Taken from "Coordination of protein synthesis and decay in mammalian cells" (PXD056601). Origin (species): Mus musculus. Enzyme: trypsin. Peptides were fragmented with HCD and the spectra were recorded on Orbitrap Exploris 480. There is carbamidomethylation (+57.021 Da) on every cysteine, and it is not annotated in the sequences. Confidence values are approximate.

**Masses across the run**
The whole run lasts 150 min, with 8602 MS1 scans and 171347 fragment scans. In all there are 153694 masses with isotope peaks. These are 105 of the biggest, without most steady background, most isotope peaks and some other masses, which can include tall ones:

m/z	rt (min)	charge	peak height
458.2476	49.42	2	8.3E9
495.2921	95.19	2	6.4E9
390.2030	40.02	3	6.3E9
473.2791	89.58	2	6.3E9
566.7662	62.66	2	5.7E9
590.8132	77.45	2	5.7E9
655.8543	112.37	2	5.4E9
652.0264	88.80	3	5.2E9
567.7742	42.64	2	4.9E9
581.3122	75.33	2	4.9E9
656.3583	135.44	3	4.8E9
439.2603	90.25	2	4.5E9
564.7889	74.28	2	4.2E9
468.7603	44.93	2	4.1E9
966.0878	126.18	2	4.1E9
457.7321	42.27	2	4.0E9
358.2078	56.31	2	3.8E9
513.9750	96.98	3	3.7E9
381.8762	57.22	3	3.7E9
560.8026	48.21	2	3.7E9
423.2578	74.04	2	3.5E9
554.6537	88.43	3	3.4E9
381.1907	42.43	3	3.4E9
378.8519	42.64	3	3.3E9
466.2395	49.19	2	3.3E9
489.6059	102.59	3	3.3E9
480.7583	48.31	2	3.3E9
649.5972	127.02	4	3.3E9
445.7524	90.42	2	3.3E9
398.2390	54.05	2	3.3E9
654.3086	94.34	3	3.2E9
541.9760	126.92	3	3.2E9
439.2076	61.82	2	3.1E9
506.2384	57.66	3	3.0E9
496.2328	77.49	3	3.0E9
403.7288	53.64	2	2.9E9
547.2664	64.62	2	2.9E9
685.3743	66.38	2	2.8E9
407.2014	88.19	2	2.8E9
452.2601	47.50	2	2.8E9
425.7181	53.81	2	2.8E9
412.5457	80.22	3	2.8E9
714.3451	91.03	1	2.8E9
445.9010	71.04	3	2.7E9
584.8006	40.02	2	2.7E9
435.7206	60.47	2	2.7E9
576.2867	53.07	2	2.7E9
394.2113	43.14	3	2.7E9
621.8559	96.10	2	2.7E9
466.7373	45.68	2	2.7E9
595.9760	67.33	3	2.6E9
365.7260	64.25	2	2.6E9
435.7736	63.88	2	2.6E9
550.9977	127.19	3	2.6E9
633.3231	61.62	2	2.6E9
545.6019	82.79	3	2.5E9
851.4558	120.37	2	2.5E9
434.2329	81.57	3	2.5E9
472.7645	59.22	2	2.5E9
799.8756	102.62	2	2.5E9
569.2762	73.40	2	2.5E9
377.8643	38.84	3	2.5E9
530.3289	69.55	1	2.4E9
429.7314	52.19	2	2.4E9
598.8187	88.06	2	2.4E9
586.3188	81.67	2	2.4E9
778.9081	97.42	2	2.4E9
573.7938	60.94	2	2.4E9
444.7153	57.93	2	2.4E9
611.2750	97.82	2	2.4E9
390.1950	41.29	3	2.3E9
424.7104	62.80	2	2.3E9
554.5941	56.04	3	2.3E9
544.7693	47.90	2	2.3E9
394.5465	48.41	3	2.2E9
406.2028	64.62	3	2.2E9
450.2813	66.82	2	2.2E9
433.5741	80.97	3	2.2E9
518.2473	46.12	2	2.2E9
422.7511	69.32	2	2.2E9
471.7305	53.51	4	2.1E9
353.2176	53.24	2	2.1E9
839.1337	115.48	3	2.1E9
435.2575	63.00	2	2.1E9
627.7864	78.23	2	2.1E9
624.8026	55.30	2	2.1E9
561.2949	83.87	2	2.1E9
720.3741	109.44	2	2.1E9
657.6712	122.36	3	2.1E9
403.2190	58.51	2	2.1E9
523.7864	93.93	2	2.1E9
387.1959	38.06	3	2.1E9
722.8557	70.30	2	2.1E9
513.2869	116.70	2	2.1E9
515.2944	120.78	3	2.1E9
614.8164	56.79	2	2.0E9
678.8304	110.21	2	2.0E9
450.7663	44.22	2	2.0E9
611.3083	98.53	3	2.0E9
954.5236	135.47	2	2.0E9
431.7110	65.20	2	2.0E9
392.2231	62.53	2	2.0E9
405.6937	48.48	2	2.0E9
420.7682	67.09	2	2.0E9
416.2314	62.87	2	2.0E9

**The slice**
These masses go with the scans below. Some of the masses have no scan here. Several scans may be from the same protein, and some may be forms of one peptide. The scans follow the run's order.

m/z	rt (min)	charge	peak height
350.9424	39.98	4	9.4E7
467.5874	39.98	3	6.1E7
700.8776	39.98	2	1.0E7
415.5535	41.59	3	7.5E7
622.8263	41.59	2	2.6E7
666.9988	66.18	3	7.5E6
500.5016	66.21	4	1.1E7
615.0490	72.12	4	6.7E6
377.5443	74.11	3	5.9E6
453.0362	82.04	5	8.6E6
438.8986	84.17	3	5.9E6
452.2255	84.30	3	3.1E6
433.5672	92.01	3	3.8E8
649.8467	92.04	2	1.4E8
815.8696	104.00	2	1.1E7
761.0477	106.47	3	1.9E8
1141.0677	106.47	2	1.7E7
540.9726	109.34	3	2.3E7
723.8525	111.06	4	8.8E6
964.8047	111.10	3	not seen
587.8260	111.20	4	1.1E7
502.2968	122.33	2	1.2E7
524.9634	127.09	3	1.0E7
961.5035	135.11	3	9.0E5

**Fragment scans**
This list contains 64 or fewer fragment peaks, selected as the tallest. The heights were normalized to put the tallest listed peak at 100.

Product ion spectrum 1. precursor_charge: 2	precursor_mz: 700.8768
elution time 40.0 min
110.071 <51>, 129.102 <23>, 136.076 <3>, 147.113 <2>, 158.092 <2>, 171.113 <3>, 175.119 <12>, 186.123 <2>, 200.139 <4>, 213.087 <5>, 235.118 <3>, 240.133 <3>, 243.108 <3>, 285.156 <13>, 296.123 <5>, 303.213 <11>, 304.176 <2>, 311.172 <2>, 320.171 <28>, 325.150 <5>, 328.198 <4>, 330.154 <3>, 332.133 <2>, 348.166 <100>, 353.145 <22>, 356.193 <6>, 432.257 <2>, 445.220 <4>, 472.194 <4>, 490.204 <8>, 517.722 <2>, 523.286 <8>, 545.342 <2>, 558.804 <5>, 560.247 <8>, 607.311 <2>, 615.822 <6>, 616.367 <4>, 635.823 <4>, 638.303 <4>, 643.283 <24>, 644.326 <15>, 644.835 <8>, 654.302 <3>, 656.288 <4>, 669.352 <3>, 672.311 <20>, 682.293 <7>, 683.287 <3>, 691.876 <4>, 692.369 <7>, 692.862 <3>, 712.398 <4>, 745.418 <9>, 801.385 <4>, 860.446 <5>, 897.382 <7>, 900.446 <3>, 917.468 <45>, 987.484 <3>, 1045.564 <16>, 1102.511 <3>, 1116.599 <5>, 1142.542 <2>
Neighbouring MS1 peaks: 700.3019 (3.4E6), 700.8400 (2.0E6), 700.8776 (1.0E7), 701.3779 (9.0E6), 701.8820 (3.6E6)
Ions assigned:
175.12 → y1
303.21 → y2
432.26 → y3
545.34 → y4
745.42 → y6
860.45 → y7
917.47 → y8
1045.56 → y9
523.29 → y9²⁺
1116.60 → y10
558.80 → y10²⁺
615.82 → y11²⁺
171.11 → b2
285.16 → b3
356.19 → b4
158.09 → y1-NH3
900.45 → y8-NH3
607.31 → y11-NH3²⁺
635.82 → y12-NH3²⁺
328.20 → a4
691.88 → precursor-H2O²⁺
692.37 → precursor-NH3²⁺
243.11 → internal-GNA
First choice: IGNAKGDEALEKR
Confidence in the match: very strong, 99%

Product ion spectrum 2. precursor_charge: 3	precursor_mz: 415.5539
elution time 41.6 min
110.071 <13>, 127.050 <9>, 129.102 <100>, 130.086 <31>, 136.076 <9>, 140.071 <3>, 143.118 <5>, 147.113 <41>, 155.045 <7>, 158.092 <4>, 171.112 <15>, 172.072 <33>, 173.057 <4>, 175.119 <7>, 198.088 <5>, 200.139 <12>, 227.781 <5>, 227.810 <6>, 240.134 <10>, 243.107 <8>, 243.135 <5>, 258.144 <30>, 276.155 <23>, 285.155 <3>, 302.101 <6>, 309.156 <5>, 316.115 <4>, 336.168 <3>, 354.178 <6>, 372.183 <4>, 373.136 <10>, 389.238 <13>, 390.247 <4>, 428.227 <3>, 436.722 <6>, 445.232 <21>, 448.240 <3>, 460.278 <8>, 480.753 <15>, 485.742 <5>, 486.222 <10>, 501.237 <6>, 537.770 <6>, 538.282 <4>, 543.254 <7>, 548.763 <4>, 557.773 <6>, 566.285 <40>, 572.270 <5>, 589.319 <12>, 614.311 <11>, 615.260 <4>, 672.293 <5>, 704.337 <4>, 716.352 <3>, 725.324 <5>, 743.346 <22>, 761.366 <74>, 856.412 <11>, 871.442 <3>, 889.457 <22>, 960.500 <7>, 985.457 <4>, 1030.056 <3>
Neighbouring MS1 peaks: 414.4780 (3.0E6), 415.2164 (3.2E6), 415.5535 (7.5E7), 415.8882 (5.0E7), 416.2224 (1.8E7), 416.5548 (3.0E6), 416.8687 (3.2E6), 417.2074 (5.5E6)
Against scan 1, the neutral mass is about 156.10 Da lighter. Shared peaks include that scan's b2 and b3. Shifted by that mass: scan 1's y2 to 147.11 (y1 here), y3 to 276.16 (y2 here), y4 to 389.24 (y3 here), y6 to 589.32 (y5 here), y8 to 761.37 (y7 here).
Ions assigned:
147.11 → y1
276.16 → y2
389.24 → y3
460.28 → y4
589.32 → y5
761.37 → y7
889.46 → y8
445.23 → y8²⁺
960.50 → y9
480.75 → y9²⁺
537.77 → y10²⁺
566.29 → y11²⁺
171.11 → b2
285.16 → b3
856.41 → b9
129.10 → y1-H2O
130.09 → y1-NH3
258.14 → y2-H2O
372.18 → y7-H2O²⁺
871.44 → y8-H2O
436.72 → y8-NH3²⁺
557.77 → y11-NH3²⁺
143.12 → a2
172.07 → internal-GN
173.06 → internal-GD
200.14 → internal-AK
243.11 → internal-GNA
243.14 → internal-LE
316.12 → internal-DEA
373.14 → internal-GDEA
First choice: IGNAKGDEALEK
Confidence in the match: very strong, 99%

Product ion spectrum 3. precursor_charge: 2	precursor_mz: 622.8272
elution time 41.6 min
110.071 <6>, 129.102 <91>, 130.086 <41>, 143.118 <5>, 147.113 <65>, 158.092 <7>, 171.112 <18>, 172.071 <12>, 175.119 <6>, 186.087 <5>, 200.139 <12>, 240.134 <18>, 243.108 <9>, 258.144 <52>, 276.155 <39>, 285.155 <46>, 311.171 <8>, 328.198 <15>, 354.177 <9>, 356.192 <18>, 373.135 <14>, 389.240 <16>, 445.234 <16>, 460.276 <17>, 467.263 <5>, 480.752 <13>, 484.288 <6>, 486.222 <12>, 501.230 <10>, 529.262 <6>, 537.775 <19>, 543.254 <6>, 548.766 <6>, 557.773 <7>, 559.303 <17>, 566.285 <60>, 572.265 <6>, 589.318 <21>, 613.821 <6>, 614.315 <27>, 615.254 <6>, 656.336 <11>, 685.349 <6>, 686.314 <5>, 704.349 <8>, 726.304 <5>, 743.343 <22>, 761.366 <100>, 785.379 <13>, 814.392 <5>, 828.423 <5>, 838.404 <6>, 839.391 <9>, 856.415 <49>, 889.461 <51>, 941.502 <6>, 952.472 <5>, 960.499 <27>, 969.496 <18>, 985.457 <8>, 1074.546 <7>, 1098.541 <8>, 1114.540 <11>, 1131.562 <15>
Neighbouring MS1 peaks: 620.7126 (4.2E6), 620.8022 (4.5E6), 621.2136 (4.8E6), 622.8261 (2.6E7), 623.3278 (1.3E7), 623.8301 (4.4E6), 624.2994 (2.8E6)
The same neutral mass as scan 2, at another charge and at about the same time. Shared peaks include that scan's y5, y7, y8, y8²⁺, y9, y9²⁺, y10²⁺ and y11²⁺.
Ions assigned:
147.11 → y1
276.16 → y2
389.24 → y3
460.28 → y4
589.32 → y5
704.35 → y6
761.37 → y7
889.46 → y8
445.23 → y8²⁺
960.50 → y9
480.75 → y9²⁺
1074.55 → y10
537.78 → y10²⁺
1131.56 → y11
566.29 → y11²⁺
171.11 → b2
285.16 → b3
356.19 → b4
484.29 → b5
656.34 → b7
785.38 → b8
856.42 → b9
969.50 → b10
1098.54 → b11
129.10 → y1-H2O
130.09 → y1-NH3
258.14 → y2-H2O
529.26 → y10-NH3²⁺
1114.54 → y11-NH3
557.77 → y11-NH3²⁺
467.26 → b5-NH3
838.40 → b9-H2O
839.39 → b9-NH3
952.47 → b10-NH3
143.12 → a2
328.20 → a4
828.42 → a9
941.50 → a10
613.82 → precursor-H2O²⁺
614.32 → precursor-NH3²⁺
158.09 → internal-NA-CO
172.07 → internal-GN
186.09 → internal-NA
200.14 → internal-AK
243.11 → internal-GNA
373.14 → internal-GDEA
First choice: IGNAKGDEALEK
Confidence in the match: very strong, 99%

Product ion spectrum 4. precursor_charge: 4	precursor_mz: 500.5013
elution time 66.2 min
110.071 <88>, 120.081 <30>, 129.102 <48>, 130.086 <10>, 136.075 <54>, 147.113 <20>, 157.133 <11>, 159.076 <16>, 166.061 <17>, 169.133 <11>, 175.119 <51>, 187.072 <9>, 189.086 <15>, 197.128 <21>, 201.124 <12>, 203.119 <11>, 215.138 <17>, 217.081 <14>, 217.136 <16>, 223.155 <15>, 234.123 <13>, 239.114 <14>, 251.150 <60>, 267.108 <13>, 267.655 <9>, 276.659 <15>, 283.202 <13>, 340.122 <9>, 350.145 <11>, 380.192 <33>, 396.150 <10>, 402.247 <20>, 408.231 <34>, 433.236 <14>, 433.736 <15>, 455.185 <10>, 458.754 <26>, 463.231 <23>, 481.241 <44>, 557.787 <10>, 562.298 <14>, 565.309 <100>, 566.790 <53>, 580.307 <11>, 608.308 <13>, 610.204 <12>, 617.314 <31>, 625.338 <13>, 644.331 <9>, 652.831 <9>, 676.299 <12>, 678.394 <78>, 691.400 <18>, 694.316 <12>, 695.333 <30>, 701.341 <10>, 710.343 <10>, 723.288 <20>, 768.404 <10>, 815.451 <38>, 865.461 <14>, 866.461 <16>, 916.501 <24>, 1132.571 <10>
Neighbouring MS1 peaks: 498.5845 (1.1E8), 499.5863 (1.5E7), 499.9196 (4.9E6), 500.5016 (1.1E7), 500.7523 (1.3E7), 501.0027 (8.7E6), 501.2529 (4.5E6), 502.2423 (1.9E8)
Ions assigned:
175.12 → y1
402.25 → y3
565.31 → y4
678.39 → y5
815.45 → y6
408.23 → y6²⁺
916.50 → y7
458.75 → y7²⁺
1132.57 → y9
566.79 → y9²⁺
617.31 → y10²⁺
652.83 → y11²⁺
710.34 → y12²⁺
251.15 → b2
380.19 → b3
481.24 → b4
580.31 → b5
695.33 → b6
557.79 → y9-H2O²⁺
608.31 → y10-H2O²⁺
701.34 → y12-H2O²⁺
463.23 → b4-H2O
562.30 → b5-H2O
223.16 → a2
159.08 → internal-DA-CO
187.07 → internal-DA
189.09 → internal-TS
201.12 → internal-TV
217.08 → internal-SE
239.11 → internal-TH
267.11 → internal-HE
455.19 → internal-SETH
110.07 → imm(H)
136.08 → imm(Y)
First choice: LHETVDATSETHIYQVR
Confidence in the match: very strong, 99%

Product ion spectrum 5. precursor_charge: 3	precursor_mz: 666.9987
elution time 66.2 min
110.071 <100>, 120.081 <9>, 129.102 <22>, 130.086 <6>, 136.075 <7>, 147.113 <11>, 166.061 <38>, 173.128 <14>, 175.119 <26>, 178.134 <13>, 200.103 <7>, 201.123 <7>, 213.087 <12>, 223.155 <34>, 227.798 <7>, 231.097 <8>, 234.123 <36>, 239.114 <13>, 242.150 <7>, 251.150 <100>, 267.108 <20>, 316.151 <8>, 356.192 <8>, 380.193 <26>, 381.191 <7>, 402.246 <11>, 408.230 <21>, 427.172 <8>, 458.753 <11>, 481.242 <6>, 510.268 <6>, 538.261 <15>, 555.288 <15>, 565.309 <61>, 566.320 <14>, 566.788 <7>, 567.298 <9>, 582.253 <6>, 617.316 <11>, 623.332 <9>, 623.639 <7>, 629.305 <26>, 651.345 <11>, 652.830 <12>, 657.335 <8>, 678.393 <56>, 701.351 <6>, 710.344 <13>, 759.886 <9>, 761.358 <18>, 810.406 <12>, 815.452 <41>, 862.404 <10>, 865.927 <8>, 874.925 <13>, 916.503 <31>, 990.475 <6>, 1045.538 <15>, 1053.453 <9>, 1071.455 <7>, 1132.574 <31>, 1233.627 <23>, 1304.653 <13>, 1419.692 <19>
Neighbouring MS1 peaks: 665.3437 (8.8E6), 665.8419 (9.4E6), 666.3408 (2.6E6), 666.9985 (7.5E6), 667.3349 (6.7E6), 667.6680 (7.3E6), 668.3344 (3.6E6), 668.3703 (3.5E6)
The same neutral mass as scan 4, in a different charge state and at about the same time. The peaks in common include that scan's y6²⁺, y7, y7²⁺, y9, y9²⁺, y10²⁺, y11²⁺ and y12²⁺.
Ions assigned:
175.12 → y1
402.25 → y3
565.31 → y4
678.39 → y5
815.45 → y6
408.23 → y6²⁺
916.50 → y7
458.75 → y7²⁺
1045.54 → y8
1132.57 → y9
566.79 → y9²⁺
1233.63 → y10
617.32 → y10²⁺
1304.65 → y11
652.83 → y11²⁺
1419.69 → y12
710.34 → y12²⁺
759.89 → y13²⁺
810.41 → y14²⁺
874.93 → y15²⁺
629.31 → y16³⁺
251.15 → b2
380.19 → b3
481.24 → b4
865.93 → y15-H2O²⁺
223.16 → a2
173.13 → internal-TV-CO
201.12 → internal-TV
213.09 → internal-ET-H2O
231.10 → internal-ET
239.11 → internal-TH
267.11 → internal-HE
316.15 → internal-TVD
110.07 → imm(H)
136.08 → imm(Y)
First choice: LHETVDATSETHIYQVR
Confidence in the match: very strong, 99%

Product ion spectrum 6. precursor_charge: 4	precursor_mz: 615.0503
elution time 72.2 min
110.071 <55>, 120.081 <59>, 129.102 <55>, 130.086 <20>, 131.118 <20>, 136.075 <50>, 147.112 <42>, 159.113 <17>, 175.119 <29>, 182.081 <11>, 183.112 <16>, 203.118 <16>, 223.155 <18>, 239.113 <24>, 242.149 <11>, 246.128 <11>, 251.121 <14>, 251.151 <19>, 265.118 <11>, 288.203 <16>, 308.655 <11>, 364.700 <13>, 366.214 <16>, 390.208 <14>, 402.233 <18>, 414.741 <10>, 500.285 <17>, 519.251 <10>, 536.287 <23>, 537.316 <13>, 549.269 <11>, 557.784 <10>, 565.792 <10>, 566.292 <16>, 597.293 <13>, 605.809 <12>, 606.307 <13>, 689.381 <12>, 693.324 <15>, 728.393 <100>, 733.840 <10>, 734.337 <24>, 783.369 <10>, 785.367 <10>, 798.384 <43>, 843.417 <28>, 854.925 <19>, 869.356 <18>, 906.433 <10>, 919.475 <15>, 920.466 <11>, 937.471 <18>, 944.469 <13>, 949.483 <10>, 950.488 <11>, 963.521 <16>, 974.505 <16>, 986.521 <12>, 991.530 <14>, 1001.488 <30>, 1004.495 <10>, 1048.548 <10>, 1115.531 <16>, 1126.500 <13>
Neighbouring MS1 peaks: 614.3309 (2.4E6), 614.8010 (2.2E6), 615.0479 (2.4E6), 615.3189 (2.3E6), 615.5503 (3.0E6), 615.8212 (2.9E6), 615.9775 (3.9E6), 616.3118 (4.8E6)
Ions assigned:
147.11 → y1
785.37 → y14²⁺
906.43 → y16²⁺
129.10 → y1-H2O
130.09 → y1-NH3
986.52 → y9-H2O
159.11 → a2
136.08 → imm(Y)
First choice: VSSVCLELYESEGKNSAKEEAK
Confidence in the match: weak, 60%
Competing matches: another sequence or form, weak, 40%

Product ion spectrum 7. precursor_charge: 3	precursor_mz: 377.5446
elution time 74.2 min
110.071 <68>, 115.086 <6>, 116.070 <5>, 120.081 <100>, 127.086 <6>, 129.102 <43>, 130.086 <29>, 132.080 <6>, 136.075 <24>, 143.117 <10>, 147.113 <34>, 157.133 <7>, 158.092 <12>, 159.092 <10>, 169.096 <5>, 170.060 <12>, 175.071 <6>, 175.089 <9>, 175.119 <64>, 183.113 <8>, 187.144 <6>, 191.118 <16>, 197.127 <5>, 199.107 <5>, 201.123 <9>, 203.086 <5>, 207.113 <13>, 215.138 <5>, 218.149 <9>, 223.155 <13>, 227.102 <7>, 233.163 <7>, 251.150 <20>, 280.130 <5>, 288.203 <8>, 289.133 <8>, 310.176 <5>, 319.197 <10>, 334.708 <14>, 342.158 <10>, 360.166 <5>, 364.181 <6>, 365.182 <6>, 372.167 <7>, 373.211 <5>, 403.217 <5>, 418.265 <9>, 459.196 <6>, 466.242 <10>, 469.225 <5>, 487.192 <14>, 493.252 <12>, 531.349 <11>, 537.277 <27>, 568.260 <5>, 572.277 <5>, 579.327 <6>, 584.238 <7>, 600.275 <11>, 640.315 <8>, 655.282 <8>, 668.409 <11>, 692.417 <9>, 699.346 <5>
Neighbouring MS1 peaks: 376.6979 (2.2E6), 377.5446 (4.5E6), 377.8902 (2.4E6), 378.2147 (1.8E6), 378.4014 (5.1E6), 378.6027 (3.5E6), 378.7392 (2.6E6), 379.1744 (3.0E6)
Ions assigned:
147.11 → y1
218.15 → y2
319.20 → y3
418.27 → y4
531.35 → y5
668.41 → y6
334.71 → y6²⁺
600.28 → b5
129.10 → y1-H2O
130.09 → y1-NH3
201.12 → a2
372.17 → internal-SFH
487.19 → internal-DSFH
110.07 → imm(H)
120.08 → imm(F)
First choice: LDSFHLVTAK
Confidence in the match: very strong, 99%

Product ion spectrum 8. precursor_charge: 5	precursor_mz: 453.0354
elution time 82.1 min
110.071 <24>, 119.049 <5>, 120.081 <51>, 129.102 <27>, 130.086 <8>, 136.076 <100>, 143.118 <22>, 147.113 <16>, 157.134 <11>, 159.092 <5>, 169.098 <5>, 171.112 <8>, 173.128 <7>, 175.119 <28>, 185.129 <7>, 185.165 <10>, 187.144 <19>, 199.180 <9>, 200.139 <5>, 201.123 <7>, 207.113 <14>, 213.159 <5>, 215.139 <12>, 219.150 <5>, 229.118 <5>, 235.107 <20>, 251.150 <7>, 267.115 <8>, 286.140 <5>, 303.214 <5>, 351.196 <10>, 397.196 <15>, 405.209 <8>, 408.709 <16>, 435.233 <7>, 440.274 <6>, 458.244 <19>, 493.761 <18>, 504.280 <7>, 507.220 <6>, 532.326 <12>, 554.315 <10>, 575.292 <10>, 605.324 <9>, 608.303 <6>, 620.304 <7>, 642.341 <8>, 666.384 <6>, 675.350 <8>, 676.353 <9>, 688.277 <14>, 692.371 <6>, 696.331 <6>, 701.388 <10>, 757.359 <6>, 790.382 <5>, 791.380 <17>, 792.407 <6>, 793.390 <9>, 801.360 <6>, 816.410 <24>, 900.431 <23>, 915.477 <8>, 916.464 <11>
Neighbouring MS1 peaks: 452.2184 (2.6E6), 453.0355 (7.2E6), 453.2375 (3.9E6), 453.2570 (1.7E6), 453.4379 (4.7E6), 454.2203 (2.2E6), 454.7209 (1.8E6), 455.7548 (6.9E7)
Ions assigned:
175.12 → y1
303.21 → y2
440.27 → y3
554.32 → y4
701.39 → y5
351.20 → y5²⁺
816.41 → y6
408.71 → y6²⁺
915.48 → y7
458.24 → y7²⁺
493.76 → y8²⁺
575.29 → y9²⁺
213.16 → b2
642.34 → b6
900.43 → b8
185.17 → a2
143.12 → internal-AV-CO
171.11 → internal-AV
207.11 → internal-YA-CO
235.11 → internal-YA
286.14 → internal-AVD
110.07 → imm(H)
120.08 → imm(F)
136.08 → imm(Y)
First choice: IVKDGEEEIVYAVDFNHKR
Confidence in the match: very strong, 99%

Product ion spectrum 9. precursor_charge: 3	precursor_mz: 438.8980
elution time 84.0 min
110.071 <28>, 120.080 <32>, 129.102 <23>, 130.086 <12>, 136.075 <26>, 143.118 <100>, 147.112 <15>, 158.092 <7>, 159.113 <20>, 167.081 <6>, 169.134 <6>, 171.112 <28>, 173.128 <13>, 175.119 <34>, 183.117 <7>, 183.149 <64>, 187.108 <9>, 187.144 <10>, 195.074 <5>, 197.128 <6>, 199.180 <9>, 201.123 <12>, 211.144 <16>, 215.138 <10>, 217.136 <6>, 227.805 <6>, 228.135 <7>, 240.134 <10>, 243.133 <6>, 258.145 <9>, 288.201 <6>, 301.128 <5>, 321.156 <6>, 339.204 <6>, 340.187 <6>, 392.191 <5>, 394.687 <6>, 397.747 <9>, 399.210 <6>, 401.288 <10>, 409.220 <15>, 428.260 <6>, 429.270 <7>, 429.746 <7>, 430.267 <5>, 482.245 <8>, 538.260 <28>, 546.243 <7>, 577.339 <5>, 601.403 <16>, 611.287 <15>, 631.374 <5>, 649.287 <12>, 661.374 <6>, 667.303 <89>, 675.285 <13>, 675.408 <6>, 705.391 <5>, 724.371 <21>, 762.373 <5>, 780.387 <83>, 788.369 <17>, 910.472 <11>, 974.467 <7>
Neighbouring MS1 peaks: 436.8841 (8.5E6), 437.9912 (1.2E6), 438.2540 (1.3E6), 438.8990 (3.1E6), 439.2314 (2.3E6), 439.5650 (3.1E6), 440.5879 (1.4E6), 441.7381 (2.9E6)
Ions assigned:
175.12 → y1
399.21 → y3
546.24 → y4
675.29 → y5
788.37 → y6
394.69 → y6²⁺
974.47 → y8
171.11 → b2
228.14 → b3
158.09 → y1-NH3
482.25 → y4-CH4SO
611.29 → y5-CH4SO
724.37 → y6-CH4SO
910.47 → y8-CH4SO
143.12 → a2
240.13 → internal-GIS-H2O
258.15 → internal-GIS
110.07 → imm(H)
First choice: GLGISVLEM(ox)SHR
Confidence in the match: very strong, 99%

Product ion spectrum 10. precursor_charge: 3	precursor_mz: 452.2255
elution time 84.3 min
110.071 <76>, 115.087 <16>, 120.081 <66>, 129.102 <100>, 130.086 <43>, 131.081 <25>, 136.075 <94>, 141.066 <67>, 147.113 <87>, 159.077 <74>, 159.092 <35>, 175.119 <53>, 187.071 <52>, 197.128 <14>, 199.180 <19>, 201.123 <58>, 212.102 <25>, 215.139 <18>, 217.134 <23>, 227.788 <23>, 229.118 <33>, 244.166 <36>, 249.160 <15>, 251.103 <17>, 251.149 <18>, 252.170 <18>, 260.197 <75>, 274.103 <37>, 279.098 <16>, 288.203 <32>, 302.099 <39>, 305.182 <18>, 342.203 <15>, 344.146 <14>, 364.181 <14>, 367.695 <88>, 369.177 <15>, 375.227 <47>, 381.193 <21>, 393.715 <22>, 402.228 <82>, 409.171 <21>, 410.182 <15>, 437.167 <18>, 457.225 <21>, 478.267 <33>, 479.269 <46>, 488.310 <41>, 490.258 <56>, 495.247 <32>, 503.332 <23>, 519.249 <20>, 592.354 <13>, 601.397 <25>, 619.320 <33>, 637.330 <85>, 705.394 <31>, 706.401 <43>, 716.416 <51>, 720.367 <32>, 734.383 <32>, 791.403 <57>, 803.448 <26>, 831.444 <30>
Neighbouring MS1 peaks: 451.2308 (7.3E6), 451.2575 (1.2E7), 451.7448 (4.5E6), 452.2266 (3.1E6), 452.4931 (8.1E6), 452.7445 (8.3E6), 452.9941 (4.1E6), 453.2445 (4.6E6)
Ions assigned:
147.11 → y1
305.18 → y3
619.32 → y6
720.37 → y7
159.08 → b2
274.10 → b3
437.17 → b4
129.10 → y1-H2O
130.09 → y1-NH3
201.12 → y2-NH3
141.07 → b2-H2O
131.08 → a2
409.17 → a4
136.08 → imm(Y)
159.09 → imm(W)
First choice: SADYVVTGAWSAK
Confidence in the match: very strong, 99%

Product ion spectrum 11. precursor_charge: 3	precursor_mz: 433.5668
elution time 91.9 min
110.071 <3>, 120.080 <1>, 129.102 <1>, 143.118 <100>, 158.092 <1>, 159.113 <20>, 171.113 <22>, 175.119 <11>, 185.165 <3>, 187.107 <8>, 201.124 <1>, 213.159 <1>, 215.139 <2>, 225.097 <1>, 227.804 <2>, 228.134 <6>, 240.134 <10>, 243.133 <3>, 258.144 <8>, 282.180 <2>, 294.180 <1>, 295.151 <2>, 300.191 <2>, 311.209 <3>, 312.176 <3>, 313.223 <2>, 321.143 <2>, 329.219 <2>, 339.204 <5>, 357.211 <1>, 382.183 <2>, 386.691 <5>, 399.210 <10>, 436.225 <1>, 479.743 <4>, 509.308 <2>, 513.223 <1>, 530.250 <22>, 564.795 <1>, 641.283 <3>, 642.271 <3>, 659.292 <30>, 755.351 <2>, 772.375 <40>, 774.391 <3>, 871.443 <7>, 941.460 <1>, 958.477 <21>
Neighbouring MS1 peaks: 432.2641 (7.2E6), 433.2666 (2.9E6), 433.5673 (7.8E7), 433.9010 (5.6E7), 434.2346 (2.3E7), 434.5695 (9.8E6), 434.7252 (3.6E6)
Against scan 9, the neutral mass is about 15.99 Da lighter. The peaks in common include scan 9's b2, b3, y1 and y3. Shifted by that mass, divided by the ion's charge: scan 9's y4 to 530.25, y5 to 659.29, y6 to 772.38, y6²⁺ to 386.69, y8 to 958.48.
Ions assigned:
175.12 → y1
312.18 → y2
399.21 → y3
530.25 → y4
659.29 → y5
772.38 → y6
386.69 → y6²⁺
871.44 → y7
436.23 → y7²⁺
958.48 → y8
479.74 → y8²⁺
564.80 → y10²⁺
171.11 → b2
228.13 → b3
158.09 → y1-NH3
295.15 → y2-NH3
382.18 → y3-NH3
513.22 → y4-NH3
641.28 → y5-H2O
642.27 → y5-NH3
321.14 → y5-H2O²⁺
755.35 → y6-NH3
509.31 → b6-H2O
143.12 → a2
159.11 → internal-SV-CO
185.17 → internal-VL-CO
187.11 → internal-SV
201.12 → internal-IS
213.16 → internal-VL
215.14 → internal-LE-CO
225.10 → internal-SH
240.13 → internal-GIS-H2O
243.13 → internal-LE
258.14 → internal-GIS
282.18 → internal-ISV-H2O
300.19 → internal-ISV
357.21 → internal-GISV
110.07 → imm(H)
First choice: GLGISVLEMSHR
Confidence in the match: very strong, 99%

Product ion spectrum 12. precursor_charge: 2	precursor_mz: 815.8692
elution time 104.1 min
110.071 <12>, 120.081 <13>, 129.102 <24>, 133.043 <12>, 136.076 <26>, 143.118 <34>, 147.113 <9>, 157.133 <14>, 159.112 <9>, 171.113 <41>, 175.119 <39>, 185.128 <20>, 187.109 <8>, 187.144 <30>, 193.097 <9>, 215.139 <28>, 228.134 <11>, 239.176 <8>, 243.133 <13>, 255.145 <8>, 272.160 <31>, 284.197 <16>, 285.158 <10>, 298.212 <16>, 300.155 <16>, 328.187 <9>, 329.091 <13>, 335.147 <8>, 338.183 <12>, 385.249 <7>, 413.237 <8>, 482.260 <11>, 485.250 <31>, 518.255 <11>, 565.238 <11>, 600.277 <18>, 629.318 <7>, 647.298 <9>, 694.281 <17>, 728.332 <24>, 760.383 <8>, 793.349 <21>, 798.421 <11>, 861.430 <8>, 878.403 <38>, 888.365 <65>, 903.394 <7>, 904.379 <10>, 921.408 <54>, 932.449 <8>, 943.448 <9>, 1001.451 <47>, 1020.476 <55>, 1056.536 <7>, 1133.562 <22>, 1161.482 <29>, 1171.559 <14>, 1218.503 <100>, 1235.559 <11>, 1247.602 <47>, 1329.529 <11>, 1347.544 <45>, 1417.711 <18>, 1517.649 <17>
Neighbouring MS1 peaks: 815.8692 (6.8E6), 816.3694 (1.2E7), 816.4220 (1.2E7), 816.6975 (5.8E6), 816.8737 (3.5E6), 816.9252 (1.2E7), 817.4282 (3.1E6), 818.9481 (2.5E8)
Ions assigned:
175.12 → y1
338.18 → y2
485.25 → y3
600.28 → y4
728.33 → y5
888.37 → y6
1001.45 → y7
1161.48 → y8
1218.50 → y9
1347.54 → y10
1517.65 → y12
171.11 → b2
284.20 → b3
413.24 → b4
1329.53 → y10-H2O
143.12 → a2
243.13 → internal-LE
300.16 → internal-GLE
120.08 → imm(F)
133.04 → imm(C(cam))
136.08 → imm(Y)
First choice: IGLEGCLCQDFYR
Confidence in the match: very strong, 99%
Further peaks fit a co-eluting peptide: TLGINLVQVETECR, 2+, precursor 816.42. Ions: b2 215.14, b3 272.16, y2 335.15, y4 565.24, y5 694.28, y6 793.35, y7 921.41, y8 1020.48, y9 1133.56, y10 1247.60, y12 1417.71

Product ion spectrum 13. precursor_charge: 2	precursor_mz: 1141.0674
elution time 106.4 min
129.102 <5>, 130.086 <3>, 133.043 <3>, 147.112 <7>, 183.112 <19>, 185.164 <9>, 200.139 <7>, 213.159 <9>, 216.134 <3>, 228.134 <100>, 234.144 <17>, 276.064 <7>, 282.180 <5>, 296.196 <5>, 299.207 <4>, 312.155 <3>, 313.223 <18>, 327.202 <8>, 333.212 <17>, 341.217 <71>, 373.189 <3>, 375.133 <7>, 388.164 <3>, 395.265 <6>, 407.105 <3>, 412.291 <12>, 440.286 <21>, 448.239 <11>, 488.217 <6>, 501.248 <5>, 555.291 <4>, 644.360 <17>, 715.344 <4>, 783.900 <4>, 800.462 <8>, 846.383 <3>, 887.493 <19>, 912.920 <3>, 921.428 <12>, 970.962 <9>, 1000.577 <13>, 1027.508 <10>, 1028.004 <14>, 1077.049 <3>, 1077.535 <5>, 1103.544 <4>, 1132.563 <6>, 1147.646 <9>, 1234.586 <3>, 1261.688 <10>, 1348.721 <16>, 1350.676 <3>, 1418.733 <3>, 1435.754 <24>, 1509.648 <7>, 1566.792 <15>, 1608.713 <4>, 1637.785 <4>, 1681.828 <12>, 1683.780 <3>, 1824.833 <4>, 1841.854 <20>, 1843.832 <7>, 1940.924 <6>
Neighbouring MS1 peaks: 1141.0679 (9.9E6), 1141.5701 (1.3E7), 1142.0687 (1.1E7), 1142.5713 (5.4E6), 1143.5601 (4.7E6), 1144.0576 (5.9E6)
Ions assigned:
147.11 → y1
234.14 → y2
333.21 → y3
448.24 → y4
644.36 → y6
800.46 → y7
887.49 → y8
1000.58 → y9
1147.65 → y10
1261.69 → y11
1348.72 → y12
1435.75 → y13
1566.79 → y14
783.90 → y14²⁺
1681.83 → y15
1841.85 → y16
921.43 → y16²⁺
1940.92 → y17
970.96 → y17²⁺
1027.51 → y18²⁺
228.13 → b3
341.22 → b4
440.29 → b5
715.34 → b7
846.38 → b8
1637.79 → b15
129.10 → y1-H2O
130.09 → y1-NH3
216.13 → y2-H2O
1418.73 → y13-NH3
1824.83 → y16-NH3
912.92 → y16-NH3²⁺
1103.54 → y20-H2O²⁺
200.14 → a3
313.22 → a4
412.29 → a5
1132.56 → precursor-NH3²⁺
185.16 → internal-VL-CO
213.16 → internal-VL
276.06 → internal-CD
312.16 → internal-PVD
373.19 → internal-LVC
375.13 → internal-VCD
407.11 → internal-CDM
488.22 → internal-LVCD
133.04 → imm(C(cam))
1028.00 → y18²⁺ iso1
First choice: GAVLVCDMSSNFLSRPVDVSK
Confidence in the match: very strong, 99%

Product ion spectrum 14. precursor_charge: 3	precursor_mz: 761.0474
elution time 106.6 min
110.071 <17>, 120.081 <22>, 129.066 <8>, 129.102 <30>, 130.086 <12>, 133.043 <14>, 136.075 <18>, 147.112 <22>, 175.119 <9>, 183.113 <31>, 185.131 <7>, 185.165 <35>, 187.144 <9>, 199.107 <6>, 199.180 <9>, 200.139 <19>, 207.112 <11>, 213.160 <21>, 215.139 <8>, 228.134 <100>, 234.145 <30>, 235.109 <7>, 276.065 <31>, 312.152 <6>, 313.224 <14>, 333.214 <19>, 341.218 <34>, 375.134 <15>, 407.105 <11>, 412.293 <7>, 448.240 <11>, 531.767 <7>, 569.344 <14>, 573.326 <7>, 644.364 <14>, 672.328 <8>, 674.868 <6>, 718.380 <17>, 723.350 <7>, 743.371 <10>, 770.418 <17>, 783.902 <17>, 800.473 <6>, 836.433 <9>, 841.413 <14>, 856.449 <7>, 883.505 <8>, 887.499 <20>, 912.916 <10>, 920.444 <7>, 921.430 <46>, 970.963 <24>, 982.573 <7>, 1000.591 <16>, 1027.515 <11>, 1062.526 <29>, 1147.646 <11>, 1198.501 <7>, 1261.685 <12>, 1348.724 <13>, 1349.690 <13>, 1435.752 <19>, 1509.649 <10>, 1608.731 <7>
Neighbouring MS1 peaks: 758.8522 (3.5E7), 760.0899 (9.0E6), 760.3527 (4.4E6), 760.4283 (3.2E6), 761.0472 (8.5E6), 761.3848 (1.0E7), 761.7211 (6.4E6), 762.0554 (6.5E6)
The same neutral mass as scan 13, at another charge and at about the same time. Shared peaks include that scan's y8, y10, y11, y12, y13, y14²⁺, y16²⁺ and y17²⁺.
Ions assigned:
147.11 → y1
234.15 → y2
333.21 → y3
448.24 → y4
644.36 → y6
887.50 → y8
1147.65 → y10
1261.69 → y11
1348.72 → y12
674.87 → y12²⁺
1435.75 → y13
718.38 → y13²⁺
783.90 → y14²⁺
841.41 → y15²⁺
921.43 → y16²⁺
970.96 → y17²⁺
129.07 → b2
228.13 → b3
341.22 → b4
129.10 → y1-H2O
130.09 → y1-NH3
982.57 → y9-H2O
912.92 → y16-NH3²⁺
200.14 → a3
313.22 → a4
185.17 → internal-VL-CO
213.16 → internal-VL
276.07 → internal-CD
375.13 → internal-VCD
407.11 → internal-CDM
120.08 → imm(F)
133.04 → imm(C(cam))
First choice: GAVLVCDMSSNFLSRPVDVSK
Confidence in the match: very strong, 99%

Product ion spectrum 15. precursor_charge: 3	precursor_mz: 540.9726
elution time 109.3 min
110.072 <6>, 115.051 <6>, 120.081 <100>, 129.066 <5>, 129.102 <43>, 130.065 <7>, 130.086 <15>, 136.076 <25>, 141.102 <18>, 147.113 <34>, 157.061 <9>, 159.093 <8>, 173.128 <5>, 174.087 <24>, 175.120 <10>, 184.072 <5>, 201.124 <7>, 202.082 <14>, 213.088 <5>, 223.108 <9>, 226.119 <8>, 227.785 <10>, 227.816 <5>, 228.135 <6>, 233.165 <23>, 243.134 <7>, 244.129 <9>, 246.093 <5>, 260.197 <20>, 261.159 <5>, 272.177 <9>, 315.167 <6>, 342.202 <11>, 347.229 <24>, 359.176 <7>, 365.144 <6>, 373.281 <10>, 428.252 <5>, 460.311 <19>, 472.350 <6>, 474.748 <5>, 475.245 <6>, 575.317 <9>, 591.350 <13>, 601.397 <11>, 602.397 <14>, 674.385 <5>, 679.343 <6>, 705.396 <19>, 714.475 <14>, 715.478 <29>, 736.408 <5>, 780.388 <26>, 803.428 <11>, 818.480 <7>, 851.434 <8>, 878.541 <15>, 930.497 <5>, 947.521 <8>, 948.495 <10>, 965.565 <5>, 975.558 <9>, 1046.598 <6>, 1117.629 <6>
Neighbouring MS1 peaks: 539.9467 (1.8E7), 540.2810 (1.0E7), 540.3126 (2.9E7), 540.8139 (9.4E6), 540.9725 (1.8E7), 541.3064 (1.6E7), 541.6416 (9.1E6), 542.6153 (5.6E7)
Ions assigned:
147.11 → y1
260.20 → y2
347.23 → y3
460.31 → y4
591.35 → y5
705.40 → y6
818.48 → y7
947.52 → y8
1046.60 → y9
1117.63 → y10
261.16 → b2
575.32 → b5
674.39 → b6
803.43 → b7
129.10 → y1-H2O
130.09 → y1-NH3
930.50 → y8-NH3
244.13 → b4-NH3²⁺
233.17 → a2
173.13 → internal-IS-CO
201.12 → internal-IS
228.14 → internal-LN
243.13 → internal-EL
246.09 → internal-NM
315.17 → internal-DKA
342.20 → internal-VEL
359.18 → internal-LNM
428.25 → internal-LDKA
120.08 → imm(F)
First choice: FLDKAVELNMISLK
Confidence in the match: very strong, 99%
Further peaks fit a co-eluting peptide: NSYLEVLLK, 2+, precursor 539.81. Ions: b2 202.08, b3 365.14, y3 373.28, y4 472.35, y6 714.48

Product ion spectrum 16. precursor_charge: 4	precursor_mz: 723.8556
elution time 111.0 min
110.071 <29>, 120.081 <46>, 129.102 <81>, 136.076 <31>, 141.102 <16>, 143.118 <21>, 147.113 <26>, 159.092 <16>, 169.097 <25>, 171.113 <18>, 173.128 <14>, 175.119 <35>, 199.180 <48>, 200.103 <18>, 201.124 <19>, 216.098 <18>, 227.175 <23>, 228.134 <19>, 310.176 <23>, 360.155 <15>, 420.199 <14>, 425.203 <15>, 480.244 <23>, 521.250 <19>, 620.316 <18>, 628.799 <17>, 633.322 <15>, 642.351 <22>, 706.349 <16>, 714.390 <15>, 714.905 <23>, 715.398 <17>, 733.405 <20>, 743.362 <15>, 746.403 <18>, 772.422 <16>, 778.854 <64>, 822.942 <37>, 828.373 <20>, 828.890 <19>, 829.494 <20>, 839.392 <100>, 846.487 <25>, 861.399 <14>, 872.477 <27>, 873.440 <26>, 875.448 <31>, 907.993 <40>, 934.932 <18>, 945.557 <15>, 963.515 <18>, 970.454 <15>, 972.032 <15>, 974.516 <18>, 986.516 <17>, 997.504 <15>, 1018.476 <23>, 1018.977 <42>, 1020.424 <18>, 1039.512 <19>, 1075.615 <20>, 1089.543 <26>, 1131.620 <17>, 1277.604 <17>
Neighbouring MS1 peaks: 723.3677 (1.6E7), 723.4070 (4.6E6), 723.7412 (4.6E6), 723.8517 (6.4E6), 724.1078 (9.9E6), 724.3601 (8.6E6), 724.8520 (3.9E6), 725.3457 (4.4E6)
Ions assigned:
147.11 → y1
480.24 → y4
839.39 → y7
420.20 → y7²⁺
1039.51 → y9
997.50 → b9
628.80 → b12²⁺
778.85 → b15²⁺
129.10 → y1-H2O
360.16 → internal-PFD
110.07 → imm(H)
120.08 → imm(F)
First choice: MKETAHSVLGSDANDVVVTVPFDFGEK
Confidence in the match: strong, 90%

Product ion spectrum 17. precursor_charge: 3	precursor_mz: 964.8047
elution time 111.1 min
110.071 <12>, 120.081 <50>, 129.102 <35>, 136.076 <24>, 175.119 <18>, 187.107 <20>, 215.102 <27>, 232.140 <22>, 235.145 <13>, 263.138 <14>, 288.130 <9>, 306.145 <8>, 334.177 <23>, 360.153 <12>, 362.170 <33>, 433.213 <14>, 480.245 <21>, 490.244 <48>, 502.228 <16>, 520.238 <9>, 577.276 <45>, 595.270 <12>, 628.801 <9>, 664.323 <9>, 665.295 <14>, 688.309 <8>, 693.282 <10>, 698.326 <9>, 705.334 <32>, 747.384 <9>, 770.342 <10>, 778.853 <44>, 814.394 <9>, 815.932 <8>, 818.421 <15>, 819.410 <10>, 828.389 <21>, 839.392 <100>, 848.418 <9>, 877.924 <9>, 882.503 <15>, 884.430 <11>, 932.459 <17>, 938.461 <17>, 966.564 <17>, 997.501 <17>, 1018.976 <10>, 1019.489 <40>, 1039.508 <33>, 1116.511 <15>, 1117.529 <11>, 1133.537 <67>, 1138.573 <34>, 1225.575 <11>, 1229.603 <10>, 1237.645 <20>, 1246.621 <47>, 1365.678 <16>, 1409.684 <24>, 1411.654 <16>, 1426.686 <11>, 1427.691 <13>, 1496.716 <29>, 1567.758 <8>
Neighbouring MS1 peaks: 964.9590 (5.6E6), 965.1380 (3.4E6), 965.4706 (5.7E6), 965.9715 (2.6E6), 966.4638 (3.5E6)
Same neutral mass as scan 16, at another charge and at about the same time. Recurring here: scan 16's b12²⁺, b15²⁺, y4, y7 and y9.
Ions assigned:
480.25 → y4
595.27 → y5
839.39 → y7
938.46 → y8
1039.51 → y9
1138.57 → y10
1237.65 → y11
698.33 → b6
884.43 → b8
628.80 → b12²⁺
664.32 → b13²⁺
778.85 → b15²⁺
828.39 → b16²⁺
877.92 → b17²⁺
129.10 → y1-H2O
770.34 → b15-NH3²⁺
360.15 → internal-PFD
110.07 → imm(H)
120.08 → imm(F)
First choice: MKETAHSVLGSDANDVVVTVPFDFGEK
Confidence in the match: very strong, 99%
Further peaks fit a co-eluting peptide: DVFASYLNSNIQSPSMR, 2+, precursor 964.96. Ions: y1 175.12, b2 215.10, b3 362.17, y4 490.24, b5 520.24, y5 577.28, y6 705.33, y7 818.42, y8 932.46, y9 1019.49, y10 1133.54, y11 1246.62, y12 1409.68, y13 1496.72, y14 1567.76

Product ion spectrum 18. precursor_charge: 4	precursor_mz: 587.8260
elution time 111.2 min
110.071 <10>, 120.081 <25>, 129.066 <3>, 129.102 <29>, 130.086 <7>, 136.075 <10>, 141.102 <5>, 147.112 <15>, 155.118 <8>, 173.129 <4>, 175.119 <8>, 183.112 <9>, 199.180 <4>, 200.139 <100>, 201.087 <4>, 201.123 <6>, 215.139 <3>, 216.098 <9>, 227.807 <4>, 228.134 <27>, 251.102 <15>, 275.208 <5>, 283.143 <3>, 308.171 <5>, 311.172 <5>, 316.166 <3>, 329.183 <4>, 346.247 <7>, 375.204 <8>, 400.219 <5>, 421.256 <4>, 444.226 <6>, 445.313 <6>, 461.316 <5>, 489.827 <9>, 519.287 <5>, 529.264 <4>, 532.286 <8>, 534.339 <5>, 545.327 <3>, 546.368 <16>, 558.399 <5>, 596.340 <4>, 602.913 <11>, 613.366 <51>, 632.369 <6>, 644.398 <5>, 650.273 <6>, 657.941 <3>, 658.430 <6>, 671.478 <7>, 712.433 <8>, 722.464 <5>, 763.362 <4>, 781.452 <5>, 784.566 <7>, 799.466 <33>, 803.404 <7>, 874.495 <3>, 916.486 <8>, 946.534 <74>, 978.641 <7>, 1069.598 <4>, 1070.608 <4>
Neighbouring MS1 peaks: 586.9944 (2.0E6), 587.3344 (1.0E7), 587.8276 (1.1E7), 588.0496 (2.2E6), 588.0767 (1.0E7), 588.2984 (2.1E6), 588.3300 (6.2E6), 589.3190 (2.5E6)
Ions assigned:
147.11 → y1
275.21 → y2
346.25 → y3
445.31 → y4
558.40 → y5
671.48 → y6
784.57 → y7
461.32 → y8²⁺
978.64 → y9
489.83 → y9²⁺
546.37 → y10²⁺
602.91 → y11²⁺
201.12 → b2
329.18 → b3
400.22 → b4
529.26 → b5
129.10 → y1-H2O
130.09 → y1-NH3
658.43 → y12-NH3²⁺
722.46 → y13-NH3²⁺
183.11 → b2-H2O
311.17 → b3-H2O
173.13 → a2
308.17 → internal-LGH
421.26 → internal-LLGH
110.07 → imm(H)
First choice: ISQAEEDDQQLLGHLLLVAKK
Confidence in the match: very strong, 99%
Further peaks fit a co-eluting peptide: NIFSVPEIVR, 2+, precursor 587.33. Ions: y1 175.12, b2 228.13, b3 375.20, y5 613.37, y6 712.43, y7 799.47, y8 946.53

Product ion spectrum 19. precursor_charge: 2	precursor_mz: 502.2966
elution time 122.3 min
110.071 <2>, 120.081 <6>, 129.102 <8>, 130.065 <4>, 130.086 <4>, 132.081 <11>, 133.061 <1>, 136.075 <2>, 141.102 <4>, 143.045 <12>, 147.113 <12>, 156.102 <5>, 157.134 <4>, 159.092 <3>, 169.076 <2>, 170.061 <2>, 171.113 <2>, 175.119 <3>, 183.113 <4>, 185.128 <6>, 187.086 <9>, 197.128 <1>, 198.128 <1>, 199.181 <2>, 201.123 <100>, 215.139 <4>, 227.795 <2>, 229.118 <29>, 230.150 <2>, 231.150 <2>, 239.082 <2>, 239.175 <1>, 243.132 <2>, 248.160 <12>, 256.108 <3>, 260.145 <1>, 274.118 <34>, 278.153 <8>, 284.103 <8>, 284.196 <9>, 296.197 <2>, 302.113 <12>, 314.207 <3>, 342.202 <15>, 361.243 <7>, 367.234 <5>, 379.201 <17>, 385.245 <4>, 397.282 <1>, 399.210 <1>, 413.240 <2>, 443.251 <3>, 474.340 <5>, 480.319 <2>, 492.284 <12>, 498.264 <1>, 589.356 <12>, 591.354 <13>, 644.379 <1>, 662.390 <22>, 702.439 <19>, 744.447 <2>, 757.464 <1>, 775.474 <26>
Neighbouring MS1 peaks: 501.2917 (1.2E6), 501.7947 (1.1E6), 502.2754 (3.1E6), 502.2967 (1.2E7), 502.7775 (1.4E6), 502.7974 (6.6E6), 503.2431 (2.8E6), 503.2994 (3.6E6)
Ions assigned:
147.11 → y1
278.15 → y2
379.20 → y3
492.28 → y4
591.35 → y5
662.39 → y6
775.47 → y7
229.12 → b2
342.20 → b3
413.24 → b4
129.10 → y1-H2O
130.09 → y1-NH3
260.15 → y2-H2O
644.38 → y6-H2O
757.46 → y7-H2O
201.12 → a2
314.21 → a3
385.25 → a4
157.13 → internal-LA-CO
171.11 → internal-AV
185.13 → internal-LA
197.13 → internal-LT-H2O
215.14 → internal-LT
284.20 → internal-LAV
397.28 → internal-ILAV
First choice: DILAVLTMK
Confidence in the match: very strong, 99%

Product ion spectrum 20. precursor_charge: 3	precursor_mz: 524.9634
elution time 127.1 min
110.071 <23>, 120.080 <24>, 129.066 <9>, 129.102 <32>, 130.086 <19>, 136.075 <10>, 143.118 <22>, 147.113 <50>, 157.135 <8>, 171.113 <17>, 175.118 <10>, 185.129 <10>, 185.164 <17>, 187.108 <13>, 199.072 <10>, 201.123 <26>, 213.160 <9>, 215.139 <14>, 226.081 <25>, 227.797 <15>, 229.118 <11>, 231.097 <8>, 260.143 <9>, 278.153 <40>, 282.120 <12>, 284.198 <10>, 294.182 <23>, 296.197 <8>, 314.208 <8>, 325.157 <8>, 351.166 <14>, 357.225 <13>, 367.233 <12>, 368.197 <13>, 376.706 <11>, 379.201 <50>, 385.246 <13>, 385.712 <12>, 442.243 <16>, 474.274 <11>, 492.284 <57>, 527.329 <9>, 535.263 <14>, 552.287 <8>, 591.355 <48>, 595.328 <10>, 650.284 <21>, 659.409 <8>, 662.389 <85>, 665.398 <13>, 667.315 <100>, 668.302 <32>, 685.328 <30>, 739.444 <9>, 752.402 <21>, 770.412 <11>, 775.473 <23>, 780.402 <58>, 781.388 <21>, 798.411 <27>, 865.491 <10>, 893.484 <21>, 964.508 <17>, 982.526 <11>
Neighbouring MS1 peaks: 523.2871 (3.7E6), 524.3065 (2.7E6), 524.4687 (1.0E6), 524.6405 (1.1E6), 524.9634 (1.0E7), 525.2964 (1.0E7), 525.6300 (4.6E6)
Relative to scan 19, this peptide measures about 569.29 Da heavier. Shared peaks include that scan's y1, y2, y3, y4, y5, y6 and y7. Shifted by that mass: that scan's b2 to 798.41 (b7 here), b4 to 982.53 (b9 here).
Ions assigned:
147.11 → y1
278.15 → y2
379.20 → y3
492.28 → y4
591.36 → y5
662.39 → y6
775.47 → y7
665.40 → y12²⁺
685.33 → b6
798.41 → b7
982.53 → b9
129.10 → y1-H2O
130.09 → y1-NH3
260.14 → y2-H2O
474.27 → y4-H2O
226.08 → b2-H2O
552.29 → b5-H2O
667.32 → b6-H2O
668.30 → b6-NH3
780.40 → b7-H2O
781.39 → b7-NH3
893.48 → b8-H2O
770.41 → a7
143.12 → internal-GL-CO
157.14 → internal-LA-CO
171.11 → internal-GL
185.13 → internal-LA
185.16 → internal-VL-CO
201.12 → internal-DI-CO
213.16 → internal-VL
215.14 → internal-LT
229.12 → internal-DI
284.20 → internal-LAV
296.20 → internal-VLT-H2O
314.21 → internal-VLT
385.25 → internal-AVLT
442.24 → internal-GLRD
First choice: ENGLRDILAVLTMK
Confidence in the match: very strong, 99%

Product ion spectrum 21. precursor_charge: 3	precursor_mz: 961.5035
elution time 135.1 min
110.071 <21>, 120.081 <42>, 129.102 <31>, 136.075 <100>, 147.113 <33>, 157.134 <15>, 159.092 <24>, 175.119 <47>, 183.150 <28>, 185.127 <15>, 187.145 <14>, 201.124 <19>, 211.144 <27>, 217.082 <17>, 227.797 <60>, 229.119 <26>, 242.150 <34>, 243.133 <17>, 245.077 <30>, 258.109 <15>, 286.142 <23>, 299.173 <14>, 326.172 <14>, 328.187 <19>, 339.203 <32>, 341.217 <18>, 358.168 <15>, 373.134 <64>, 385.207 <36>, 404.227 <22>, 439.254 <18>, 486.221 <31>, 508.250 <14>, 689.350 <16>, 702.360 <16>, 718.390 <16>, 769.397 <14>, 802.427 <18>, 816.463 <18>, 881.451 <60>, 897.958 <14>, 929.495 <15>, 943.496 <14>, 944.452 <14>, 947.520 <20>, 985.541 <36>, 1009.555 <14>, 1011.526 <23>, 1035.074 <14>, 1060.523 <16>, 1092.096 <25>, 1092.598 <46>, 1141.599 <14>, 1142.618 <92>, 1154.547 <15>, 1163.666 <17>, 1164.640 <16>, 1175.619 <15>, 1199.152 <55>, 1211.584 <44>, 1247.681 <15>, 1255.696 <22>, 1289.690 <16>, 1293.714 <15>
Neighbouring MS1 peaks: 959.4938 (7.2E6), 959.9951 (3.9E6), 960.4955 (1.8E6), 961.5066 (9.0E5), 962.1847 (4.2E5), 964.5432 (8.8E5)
Ions assigned:
175.12 → y1
404.23 → y4
689.35 → y7
802.43 → y8
985.54 → y19²⁺
1035.07 → y20²⁺
1092.10 → y21²⁺
1142.62 → y22²⁺
1199.15 → y23²⁺
1255.70 → y24²⁺
245.08 → b2
373.13 → b3
486.22 → b4
217.08 → a2
286.14 → internal-AVD
1092.60 → y21²⁺ iso1
First choice: DEQLLTNVLETLRGDGNVLIAVDTAGR
Confidence in the match: strong, 90%

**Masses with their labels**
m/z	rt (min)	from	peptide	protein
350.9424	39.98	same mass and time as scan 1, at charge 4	IGNAKGDEALEKR	Psat1
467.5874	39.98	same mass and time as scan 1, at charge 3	IGNAKGDEALEKR	Psat1
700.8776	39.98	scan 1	IGNAKGDEALEKR	Psat1
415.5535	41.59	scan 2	IGNAKGDEALEK	Psat1
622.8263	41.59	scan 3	IGNAKGDEALEK	Psat1
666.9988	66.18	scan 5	LHETVDATSETHIYQVR	Cpsf2
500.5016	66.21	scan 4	LHETVDATSETHIYQVR	Cpsf2
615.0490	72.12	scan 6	VSSVCLELYESEGKNSAKEEAK (uncertain)	Hspa14, if the peptide is right
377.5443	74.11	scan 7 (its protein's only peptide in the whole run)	LDSFHLVTAK	Bend2 (rests on one peptide)
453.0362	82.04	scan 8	IVKDGEEEIVYAVDFNHKR	Cpsf2
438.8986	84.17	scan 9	GLGISVLEM(ox)SHR	Psat1
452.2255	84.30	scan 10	SADYVVTGAWSAK	Psat1
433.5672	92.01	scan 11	GLGISVLEMSHR	Psat1
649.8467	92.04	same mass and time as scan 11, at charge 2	GLGISVLEMSHR	Psat1
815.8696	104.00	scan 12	IGLEGCLCQDFYR	Cpsf2
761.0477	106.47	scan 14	GAVLVCDMSSNFLSRPVDVSK	Psat1
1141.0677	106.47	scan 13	GAVLVCDMSSNFLSRPVDVSK	Psat1
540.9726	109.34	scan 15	FLDKAVELNMISLK	Psat1
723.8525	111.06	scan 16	MKETAHSVLGSDANDVVVTVPFDFGEK	Hspa14
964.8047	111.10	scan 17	MKETAHSVLGSDANDVVVTVPFDFGEK	Hspa14
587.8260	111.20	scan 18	ISQAEEDDQQLLGHLLLVAKK	Hint2
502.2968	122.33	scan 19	DILAVLTMK	Hspa14
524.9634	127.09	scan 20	ENGLRDILAVLTMK	Hspa14
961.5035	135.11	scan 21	DEQLLTNVLETLRGDGNVLIAVDTAGR	Cpsf2

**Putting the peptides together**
- Scans 1, 2, 3, 9, 10, 11, 13, 14 and 15: 6 peptides of Phosphoserine aminotransferase (Psat1, Q99K85). These scans cover residues 34-45, 98-110, 170-190 and 307-333 of its 370 residues.
- Scans 4, 5, 8, 12 and 21: 4 peptides of Cleavage and polyadenylation specificity factor subunit 2 (Cpsf2, O35218). These scans cover residues 162-180, 216-242, 593-609 and 758-770 of its 782 residues.
- Scans 16, 17, 19 and 20: 3 peptides of Heat shock 70 kDa protein 14 (Hspa14, Q99M31). These scans cover residues 124-150 and 470-483 of its 509 residues. Scan 6 may belong here too.